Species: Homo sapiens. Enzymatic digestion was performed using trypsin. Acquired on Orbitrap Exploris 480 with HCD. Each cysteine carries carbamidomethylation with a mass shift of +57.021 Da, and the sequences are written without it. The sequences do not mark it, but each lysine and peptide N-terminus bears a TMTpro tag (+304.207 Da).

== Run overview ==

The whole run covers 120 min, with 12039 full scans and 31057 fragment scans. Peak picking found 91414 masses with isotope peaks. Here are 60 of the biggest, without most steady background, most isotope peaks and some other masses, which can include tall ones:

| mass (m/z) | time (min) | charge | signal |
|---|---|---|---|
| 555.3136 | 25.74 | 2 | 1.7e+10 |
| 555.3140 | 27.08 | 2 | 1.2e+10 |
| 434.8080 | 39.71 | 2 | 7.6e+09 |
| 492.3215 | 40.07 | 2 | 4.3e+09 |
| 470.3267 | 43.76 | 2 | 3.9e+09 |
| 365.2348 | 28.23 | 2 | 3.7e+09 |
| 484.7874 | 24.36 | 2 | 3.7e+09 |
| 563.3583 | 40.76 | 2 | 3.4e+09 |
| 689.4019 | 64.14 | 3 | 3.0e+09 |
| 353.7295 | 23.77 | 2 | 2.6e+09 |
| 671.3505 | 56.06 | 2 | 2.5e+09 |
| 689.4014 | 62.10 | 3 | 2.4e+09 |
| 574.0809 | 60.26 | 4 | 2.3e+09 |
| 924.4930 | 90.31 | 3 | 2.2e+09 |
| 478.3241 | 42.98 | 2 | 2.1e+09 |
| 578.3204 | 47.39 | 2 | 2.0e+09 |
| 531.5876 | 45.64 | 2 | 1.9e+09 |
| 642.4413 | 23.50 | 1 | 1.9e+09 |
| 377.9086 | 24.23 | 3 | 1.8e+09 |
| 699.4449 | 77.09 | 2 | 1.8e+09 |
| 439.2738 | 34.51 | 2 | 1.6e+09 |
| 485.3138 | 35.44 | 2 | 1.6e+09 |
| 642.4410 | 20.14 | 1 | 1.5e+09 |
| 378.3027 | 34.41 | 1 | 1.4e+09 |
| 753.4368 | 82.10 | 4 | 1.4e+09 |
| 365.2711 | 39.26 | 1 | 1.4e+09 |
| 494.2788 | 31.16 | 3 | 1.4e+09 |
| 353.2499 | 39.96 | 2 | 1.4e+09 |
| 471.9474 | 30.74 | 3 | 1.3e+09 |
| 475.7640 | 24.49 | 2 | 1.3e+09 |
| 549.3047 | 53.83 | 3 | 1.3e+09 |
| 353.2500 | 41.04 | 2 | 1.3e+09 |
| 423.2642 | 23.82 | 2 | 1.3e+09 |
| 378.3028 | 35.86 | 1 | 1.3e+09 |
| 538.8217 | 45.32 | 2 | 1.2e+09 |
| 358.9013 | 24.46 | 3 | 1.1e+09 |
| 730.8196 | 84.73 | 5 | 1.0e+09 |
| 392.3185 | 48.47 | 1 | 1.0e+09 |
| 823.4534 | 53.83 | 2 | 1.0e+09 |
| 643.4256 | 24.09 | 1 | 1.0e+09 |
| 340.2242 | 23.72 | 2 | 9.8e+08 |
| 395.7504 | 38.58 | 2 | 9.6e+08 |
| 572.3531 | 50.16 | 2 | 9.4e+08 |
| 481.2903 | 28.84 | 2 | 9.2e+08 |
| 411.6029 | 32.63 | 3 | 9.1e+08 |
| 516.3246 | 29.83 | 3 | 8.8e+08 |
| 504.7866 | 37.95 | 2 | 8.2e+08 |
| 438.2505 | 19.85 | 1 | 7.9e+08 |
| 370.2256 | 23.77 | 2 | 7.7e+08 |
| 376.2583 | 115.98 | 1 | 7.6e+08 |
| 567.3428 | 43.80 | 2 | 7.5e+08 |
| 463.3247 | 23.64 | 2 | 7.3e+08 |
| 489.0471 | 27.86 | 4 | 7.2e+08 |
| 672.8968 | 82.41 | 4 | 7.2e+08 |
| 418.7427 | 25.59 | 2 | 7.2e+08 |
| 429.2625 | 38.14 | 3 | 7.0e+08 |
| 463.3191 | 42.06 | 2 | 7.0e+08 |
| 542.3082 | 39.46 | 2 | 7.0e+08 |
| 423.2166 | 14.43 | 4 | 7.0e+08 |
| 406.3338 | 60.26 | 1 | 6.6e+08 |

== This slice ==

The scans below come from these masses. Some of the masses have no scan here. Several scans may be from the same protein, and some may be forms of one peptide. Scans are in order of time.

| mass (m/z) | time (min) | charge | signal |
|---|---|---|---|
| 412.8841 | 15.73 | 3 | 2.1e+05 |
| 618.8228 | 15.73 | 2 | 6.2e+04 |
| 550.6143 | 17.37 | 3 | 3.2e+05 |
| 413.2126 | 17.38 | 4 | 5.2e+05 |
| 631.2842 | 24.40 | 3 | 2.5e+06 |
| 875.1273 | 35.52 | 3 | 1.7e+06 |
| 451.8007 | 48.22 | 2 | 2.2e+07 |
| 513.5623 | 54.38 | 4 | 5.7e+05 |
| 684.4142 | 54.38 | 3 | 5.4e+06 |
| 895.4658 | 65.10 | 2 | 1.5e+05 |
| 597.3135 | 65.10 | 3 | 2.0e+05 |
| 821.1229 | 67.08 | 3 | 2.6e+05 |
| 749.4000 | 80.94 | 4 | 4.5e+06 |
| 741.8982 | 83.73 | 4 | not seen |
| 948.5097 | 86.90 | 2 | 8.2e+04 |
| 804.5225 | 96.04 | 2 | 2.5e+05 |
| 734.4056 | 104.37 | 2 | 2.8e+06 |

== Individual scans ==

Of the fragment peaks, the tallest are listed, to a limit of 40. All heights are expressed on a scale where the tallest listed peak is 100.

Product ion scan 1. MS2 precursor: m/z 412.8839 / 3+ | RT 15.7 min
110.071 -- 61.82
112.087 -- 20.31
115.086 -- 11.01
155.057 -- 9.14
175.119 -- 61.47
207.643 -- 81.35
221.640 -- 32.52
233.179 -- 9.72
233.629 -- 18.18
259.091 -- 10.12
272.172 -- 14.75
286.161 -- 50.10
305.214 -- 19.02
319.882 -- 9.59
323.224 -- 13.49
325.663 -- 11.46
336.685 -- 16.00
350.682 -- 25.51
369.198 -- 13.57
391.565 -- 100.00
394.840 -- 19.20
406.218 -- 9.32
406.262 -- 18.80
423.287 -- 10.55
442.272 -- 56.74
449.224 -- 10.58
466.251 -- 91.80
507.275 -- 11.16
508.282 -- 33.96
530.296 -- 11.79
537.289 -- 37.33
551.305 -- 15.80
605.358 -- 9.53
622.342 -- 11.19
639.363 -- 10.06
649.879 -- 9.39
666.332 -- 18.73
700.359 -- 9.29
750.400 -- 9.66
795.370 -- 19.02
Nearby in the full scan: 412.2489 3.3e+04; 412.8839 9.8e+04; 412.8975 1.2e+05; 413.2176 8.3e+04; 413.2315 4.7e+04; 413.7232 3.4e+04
Rank 1: HEEAPGHR (confidence 99%)
Protein: Cysteine and glycine-rich protein 1 (CSRP1, P21291)
Peak annotations:
110.071  immonium H
112.087  immonium R-NH3
175.119  y1
221.640  b1++
233.629  y4++
259.091  internal-EE
286.161  b2++
305.214  tag ion
350.682  b3++
369.198  y3
442.272  b1
449.224  y4-NH3
466.251  y4
537.289  y5
666.332  y6
700.359  b3
795.370  y7

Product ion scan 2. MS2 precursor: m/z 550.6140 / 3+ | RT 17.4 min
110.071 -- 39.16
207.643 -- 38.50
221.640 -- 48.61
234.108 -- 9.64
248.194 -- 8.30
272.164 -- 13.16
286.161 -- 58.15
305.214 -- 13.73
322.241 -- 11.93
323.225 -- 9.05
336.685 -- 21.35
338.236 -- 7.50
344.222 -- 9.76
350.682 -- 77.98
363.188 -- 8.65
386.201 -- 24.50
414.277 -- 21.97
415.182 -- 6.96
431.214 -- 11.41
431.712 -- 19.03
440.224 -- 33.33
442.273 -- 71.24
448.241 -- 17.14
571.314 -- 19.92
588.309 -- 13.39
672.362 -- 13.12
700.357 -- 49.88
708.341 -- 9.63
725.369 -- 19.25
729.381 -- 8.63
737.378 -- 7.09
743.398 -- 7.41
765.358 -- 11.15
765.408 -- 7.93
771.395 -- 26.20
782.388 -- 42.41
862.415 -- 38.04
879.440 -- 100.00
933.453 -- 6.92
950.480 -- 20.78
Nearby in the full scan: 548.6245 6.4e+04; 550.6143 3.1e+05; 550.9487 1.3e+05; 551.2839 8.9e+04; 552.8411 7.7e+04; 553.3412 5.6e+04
Compared with scan 1, this peptide measures about 413.19 Da heavier. Recurring here: that scan's b1, b1++, b2++, b3 and b3++. Shifted by that mass, divided by the ion's charge: that scan's y1 to 588.309 (y5 here), y3 to 782.388 (y7 here), y4 to 879.440 (y8 here), y4++ to 440.224 (y8++ here), y5 to 950.480 (y9 here).
Rank 1: HEEAPGHRPTTN (confidence 99%)
Protein: Cysteine and glycine-rich protein 1 (CSRP1, P21291)
Peak annotations:
110.071  immonium H
221.640  b1++
234.108  y2
286.161  b2++
305.214  tag ion
350.682  b3++
363.188  y6++
386.201  b4++
414.277  a1
415.182  y4-NH3
431.712  y8-NH3++
440.224  y8++
442.273  b1
448.241  internal-PGHR
571.314  b2
588.309  y5
672.362  a3
700.357  b3
708.341  y6-NH3
725.369  y6
743.398  a4
765.358  y7-NH3
771.395  b4
782.388  y7
862.415  y8-NH3
879.440  y8
933.453  y9-NH3
950.480  y9

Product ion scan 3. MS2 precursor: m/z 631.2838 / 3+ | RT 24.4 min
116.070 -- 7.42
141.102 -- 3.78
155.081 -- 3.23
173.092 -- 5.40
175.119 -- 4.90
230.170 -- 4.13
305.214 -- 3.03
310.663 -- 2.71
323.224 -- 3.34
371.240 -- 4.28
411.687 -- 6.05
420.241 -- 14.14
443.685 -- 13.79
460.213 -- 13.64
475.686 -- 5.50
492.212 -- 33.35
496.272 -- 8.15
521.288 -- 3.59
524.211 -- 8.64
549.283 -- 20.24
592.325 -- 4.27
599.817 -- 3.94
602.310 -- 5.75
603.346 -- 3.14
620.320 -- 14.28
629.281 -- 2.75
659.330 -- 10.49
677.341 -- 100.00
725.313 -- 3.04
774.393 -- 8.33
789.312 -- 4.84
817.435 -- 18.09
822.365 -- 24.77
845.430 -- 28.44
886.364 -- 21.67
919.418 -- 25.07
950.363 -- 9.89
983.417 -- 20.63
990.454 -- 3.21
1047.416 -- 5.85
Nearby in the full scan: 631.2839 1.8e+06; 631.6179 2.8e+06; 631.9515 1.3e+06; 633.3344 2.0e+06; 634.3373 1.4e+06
Rank 1: DEAGPAPPCM[Oxidation]M[Oxidation]HSR (confidence 99%)
Protein: Tubulointerstitial nephritis antigen-like (TINAGL1, Q9GZM7)
Peak annotations:
155.081  internal-GP
175.119  y1
305.214  tag ion
420.241  b1
443.685  y7-CH4SO++
475.686  y7++
492.212  y8-CH4SO++
521.288  a2
524.211  y8++
549.283  b2
592.325  a3
602.310  b3-H2O
620.320  b3
629.281  y5-CH4SO
659.330  b4-H2O
677.341  b4
774.393  b5
789.312  y6-CH4SO
817.435  a6
845.430  b6
886.364  y7-CH4SO
950.363  y7
983.417  y8-CH4SO
1047.416  y8

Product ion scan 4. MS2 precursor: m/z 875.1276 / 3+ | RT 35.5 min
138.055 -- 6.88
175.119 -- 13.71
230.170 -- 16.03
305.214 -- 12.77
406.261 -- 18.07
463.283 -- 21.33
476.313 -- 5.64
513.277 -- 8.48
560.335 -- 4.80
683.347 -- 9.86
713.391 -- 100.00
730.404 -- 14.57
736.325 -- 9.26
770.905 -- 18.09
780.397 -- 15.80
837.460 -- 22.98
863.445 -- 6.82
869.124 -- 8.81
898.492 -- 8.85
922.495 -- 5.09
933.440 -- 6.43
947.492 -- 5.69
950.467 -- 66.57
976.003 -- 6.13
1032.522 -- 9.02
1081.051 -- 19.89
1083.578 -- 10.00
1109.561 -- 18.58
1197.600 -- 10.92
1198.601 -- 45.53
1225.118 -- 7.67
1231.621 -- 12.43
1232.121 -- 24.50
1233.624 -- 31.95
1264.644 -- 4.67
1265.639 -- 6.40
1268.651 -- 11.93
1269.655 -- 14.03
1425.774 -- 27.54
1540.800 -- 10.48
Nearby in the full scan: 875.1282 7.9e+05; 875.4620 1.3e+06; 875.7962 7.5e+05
Rank 1: unassigned

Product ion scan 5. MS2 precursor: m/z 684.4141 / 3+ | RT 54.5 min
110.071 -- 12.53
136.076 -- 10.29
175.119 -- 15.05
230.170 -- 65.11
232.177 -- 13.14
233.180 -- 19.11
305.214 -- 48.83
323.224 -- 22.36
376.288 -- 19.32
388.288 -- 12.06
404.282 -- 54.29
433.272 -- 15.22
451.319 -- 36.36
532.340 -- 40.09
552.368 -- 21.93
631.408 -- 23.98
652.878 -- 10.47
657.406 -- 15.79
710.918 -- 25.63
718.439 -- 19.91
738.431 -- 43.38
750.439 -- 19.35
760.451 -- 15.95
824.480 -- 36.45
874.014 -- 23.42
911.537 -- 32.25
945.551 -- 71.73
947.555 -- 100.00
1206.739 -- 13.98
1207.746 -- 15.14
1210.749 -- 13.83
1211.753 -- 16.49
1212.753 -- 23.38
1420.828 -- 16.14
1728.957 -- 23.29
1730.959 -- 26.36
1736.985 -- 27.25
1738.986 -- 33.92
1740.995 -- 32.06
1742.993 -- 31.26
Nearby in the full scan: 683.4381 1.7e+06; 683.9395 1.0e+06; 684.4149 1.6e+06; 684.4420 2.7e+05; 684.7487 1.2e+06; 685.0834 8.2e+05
Rank 1: VQVSYKGETK (confidence 99%)
Protein: Heat shock 70 kDa protein 1A (HSPA1A, P0DMV8)
Peak annotations:
136.076  immonium Y
305.214  tag ion
376.288  a1
404.282  b1
451.319  y1
532.340  b2
552.368  y2
631.408  b3
657.406  b6++
710.918  y7++
718.439  b4
738.431  y4
750.439  b8++
760.451  y8++
824.480  y9++
1420.828  y7

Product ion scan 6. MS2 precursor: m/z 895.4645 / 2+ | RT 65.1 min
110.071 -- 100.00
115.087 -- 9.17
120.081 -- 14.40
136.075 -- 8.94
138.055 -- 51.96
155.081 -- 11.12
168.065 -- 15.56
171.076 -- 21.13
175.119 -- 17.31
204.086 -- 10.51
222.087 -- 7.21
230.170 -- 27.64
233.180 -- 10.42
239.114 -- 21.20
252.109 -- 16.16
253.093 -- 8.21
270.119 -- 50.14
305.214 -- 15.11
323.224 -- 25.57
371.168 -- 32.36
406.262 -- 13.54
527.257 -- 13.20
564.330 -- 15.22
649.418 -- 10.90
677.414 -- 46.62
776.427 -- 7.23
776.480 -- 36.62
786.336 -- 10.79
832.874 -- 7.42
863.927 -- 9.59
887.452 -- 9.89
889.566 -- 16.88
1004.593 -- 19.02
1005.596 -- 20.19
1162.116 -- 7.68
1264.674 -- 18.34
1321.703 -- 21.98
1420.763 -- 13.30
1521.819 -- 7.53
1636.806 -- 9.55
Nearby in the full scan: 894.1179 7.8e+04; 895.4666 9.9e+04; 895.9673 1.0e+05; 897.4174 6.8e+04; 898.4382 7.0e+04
Rank 1: TTGIVLDSGDGVTHN (confidence 99%)
Protein: Actin, aortic smooth muscle (ACTA2, P62736) (or a close relative)
Peak annotations:
110.071  immonium H
239.114  internal-TH
252.109  y2-H2O
253.093  y2-NH3
270.119  y2
305.214  tag ion
371.168  y3
406.262  b1
527.257  y5
564.330  b3
649.418  a4
677.414  b4
776.480  b5
786.336  y8
889.566  b6
1004.593  b7
1005.596  b7 isotope

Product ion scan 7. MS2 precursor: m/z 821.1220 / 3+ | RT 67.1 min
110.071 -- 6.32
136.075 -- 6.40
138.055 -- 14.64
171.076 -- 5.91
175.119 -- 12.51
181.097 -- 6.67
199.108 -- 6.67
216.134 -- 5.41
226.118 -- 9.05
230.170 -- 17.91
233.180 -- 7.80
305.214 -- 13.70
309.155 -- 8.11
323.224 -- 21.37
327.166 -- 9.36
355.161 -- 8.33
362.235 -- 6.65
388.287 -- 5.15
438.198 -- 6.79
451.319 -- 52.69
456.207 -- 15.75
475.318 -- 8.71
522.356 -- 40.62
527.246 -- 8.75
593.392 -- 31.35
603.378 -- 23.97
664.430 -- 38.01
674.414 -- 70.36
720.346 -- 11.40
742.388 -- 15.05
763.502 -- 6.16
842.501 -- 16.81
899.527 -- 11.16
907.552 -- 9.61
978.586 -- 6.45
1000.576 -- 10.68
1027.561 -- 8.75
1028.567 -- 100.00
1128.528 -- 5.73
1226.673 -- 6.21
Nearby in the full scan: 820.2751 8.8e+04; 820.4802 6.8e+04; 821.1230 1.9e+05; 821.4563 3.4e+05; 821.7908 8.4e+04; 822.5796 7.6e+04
Rank 1: GLQAPAGEPTQEASGVAAAK (confidence 99%)
Protein: ATP-binding cassette sub-family D member 1 (ABCD1, P33897)
Peak annotations:
181.097  internal-PT-H2O
199.108  internal-PT
226.118  internal-PAG
305.214  tag ion
309.155  internal-PTQ-H2O
327.166  internal-PTQ
355.161  internal-PAGE
362.235  b1
451.319  y1
456.207  internal-EPTQ
475.318  b2
522.356  y2
527.246  internal-PTQEA
593.392  y3
603.378  b3
664.430  y4
674.414  b4
763.502  y5
842.501  b6
899.527  b7
907.552  y7
978.586  y8
1000.576  a8
1028.567  b8
1226.673  b10

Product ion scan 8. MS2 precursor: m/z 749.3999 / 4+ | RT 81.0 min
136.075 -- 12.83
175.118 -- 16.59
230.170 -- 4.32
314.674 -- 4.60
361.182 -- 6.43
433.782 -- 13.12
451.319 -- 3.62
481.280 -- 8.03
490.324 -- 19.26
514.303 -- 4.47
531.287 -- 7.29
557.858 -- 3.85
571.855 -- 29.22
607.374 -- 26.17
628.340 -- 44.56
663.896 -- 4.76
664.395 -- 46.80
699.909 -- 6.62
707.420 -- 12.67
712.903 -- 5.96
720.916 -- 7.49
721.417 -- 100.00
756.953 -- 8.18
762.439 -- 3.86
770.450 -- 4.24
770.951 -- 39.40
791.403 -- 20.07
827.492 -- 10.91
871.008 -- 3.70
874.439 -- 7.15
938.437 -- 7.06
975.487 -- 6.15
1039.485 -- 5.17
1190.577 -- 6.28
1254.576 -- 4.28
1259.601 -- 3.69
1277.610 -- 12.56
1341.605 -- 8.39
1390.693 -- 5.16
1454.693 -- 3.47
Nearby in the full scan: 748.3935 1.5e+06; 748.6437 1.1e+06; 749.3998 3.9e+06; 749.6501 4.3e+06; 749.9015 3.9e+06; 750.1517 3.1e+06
Rank 1: not identified

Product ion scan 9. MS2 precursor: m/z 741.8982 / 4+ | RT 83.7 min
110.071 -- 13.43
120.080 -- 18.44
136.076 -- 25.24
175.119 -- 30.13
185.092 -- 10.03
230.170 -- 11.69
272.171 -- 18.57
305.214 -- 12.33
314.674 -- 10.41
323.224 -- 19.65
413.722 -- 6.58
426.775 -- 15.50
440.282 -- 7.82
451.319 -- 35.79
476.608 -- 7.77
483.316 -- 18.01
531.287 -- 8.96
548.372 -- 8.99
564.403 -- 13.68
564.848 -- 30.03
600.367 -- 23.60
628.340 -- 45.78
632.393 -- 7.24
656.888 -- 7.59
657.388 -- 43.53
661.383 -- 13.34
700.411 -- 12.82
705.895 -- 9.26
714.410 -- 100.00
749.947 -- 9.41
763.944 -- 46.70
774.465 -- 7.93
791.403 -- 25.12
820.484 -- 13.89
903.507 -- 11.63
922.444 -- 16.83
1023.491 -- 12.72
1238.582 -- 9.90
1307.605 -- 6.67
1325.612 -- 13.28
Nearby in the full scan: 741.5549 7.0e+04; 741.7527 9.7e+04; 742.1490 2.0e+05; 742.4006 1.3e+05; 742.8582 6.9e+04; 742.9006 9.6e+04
Rank 1: KDLYANNVLSGGTTMYPGIADR (confidence 99%)
Protein: Actin, aortic smooth muscle (ACTA2, P62736) (or a close relative)
Peak annotations:
136.076  immonium Y
175.119  y1
305.214  tag ion
314.674  y6++
426.775  b2++
483.316  b3++
531.287  y5
564.848  b4++
600.367  b5++
628.340  y6
657.388  b6++
705.895  b7-NH3++
714.410  b7++
763.944  b8++
791.403  y7
820.484  b9++
922.444  y8
1023.491  y9
1238.582  y12
1307.605  y13-H2O
1325.612  y13

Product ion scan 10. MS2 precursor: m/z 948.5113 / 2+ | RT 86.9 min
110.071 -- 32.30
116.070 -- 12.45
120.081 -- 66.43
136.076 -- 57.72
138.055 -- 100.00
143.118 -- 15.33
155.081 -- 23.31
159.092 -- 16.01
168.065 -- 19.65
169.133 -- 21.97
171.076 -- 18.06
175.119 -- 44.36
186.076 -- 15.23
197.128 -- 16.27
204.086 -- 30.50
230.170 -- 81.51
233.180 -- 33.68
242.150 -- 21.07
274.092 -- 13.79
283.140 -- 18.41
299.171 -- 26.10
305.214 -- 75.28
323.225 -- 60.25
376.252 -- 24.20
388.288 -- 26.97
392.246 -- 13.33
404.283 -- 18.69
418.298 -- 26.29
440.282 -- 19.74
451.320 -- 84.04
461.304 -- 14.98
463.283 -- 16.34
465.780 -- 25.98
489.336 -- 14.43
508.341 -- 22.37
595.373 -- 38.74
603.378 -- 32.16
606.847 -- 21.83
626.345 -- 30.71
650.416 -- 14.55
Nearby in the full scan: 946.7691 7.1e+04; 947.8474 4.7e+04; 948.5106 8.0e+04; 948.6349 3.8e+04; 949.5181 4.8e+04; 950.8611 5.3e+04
Rank 1: not identified

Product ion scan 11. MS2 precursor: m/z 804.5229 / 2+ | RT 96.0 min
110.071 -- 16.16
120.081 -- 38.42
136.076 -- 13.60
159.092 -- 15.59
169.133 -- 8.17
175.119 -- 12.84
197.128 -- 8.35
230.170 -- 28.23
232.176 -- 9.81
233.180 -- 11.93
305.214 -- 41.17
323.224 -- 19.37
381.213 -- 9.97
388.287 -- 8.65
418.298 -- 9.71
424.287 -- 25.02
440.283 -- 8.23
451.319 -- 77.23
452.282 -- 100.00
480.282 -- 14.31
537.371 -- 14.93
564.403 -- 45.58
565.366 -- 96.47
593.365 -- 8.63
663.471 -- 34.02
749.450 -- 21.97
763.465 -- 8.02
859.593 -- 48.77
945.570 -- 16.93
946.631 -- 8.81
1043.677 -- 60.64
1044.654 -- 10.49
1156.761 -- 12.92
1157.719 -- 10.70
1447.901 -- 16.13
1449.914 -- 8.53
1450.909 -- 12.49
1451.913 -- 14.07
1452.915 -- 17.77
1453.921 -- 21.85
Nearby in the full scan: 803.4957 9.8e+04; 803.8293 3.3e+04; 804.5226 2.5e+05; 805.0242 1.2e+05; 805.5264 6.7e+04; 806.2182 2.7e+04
Rank 1: FLPSPVVIK (confidence 99%)
Protein: Cullin-3 (CUL3, Q13618)
Peak annotations:
120.081  immonium F
169.133  internal-PV-CO
197.128  internal-PV
305.214  tag ion
381.213  internal-PSPV
424.287  a1
451.319  y1
452.282  b1
480.282  internal-PSPVV
537.371  a2
564.403  y2
565.366  b2
593.365  internal-PSPVVI
663.471  y3
749.450  b4
859.593  y5
945.570  b6
946.631  y6
1043.677  y7
1156.761  y8
1157.719  b8

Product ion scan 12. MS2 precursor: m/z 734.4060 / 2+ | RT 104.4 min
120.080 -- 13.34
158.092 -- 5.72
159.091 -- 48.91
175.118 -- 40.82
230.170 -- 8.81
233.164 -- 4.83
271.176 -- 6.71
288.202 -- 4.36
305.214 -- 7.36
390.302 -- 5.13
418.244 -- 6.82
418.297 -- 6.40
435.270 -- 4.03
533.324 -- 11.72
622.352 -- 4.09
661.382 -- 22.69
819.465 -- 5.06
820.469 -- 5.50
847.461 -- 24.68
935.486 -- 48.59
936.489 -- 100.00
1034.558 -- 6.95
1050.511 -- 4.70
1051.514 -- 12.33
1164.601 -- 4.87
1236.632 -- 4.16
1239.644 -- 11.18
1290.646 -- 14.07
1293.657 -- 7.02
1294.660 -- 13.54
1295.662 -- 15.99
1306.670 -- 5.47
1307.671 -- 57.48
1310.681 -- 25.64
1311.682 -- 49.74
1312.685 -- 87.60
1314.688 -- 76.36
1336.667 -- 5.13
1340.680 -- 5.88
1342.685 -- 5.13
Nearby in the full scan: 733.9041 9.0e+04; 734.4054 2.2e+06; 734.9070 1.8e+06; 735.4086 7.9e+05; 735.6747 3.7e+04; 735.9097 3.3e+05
Rank 1: LDGAWWFLR (confidence 99%)
Protein: Tubulointerstitial nephritis antigen-like (TINAGL1, Q9GZM7)
Peak annotations:
120.080  immonium F
158.092  y1-NH3
159.091  immonium W
175.118  y1
271.176  y2-NH3
288.202  y2
305.214  tag ion
390.302  a1
418.244  y3-NH3
418.297  b1
435.270  y3
533.324  b2
661.382  b4
819.465  a5
847.461  b5
935.486  y7
1050.511  y8

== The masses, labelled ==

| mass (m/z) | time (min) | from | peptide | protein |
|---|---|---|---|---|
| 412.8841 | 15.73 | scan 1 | HEEAPGHR | CSRP1 |
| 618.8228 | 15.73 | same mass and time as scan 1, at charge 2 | HEEAPGHR | CSRP1 |
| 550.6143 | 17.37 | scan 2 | HEEAPGHRPTTN | CSRP1 |
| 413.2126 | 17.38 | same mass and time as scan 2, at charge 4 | HEEAPGHRPTTN | CSRP1 |
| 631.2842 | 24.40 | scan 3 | DEAGPAPPCM[Oxidation]M[Oxidation]HSR | TINAGL1 |
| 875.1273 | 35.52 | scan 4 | unknown | - |
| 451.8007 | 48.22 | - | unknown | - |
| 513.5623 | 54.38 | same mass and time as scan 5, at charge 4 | VQVSYKGETK | HSPA1A |
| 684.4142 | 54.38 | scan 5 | VQVSYKGETK | HSPA1A |
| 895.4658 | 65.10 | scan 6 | TTGIVLDSGDGVTHN | ACTA2 (or a close relative) |
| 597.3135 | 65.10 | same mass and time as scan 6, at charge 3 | TTGIVLDSGDGVTHN | ACTA2 (or a close relative) |
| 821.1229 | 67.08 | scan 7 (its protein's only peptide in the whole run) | GLQAPAGEPTQEASGVAAAK | ABCD1 (rests on one peptide) |
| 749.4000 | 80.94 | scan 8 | unknown | - |
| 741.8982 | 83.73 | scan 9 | KDLYANNVLSGGTTMYPGIADR | ACTA2 (or a close relative) |
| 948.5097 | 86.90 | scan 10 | unknown | - |
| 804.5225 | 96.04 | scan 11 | FLPSPVVIK | CUL3 |
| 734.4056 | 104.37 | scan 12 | LDGAWWFLR | TINAGL1 |

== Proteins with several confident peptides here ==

- Scans 1 and 2: 2 peptides of Cysteine and glycine-rich protein 1 (CSRP1, P21291). These scans cover residues 92-103 of its 193 residues.
- Scans 3 and 12: 2 peptides of Tubulointerstitial nephritis antigen-like (TINAGL1, Q9GZM7). These scans cover residues 275-283 and 301-314 of its 467 residues.
- Scans 6 and 9: 2 peptides of Actin, aortic smooth muscle (ACTA2, P62736). These scans cover residues 150-164 and 293-314 of its 377 residues. Each could also come from a close relative.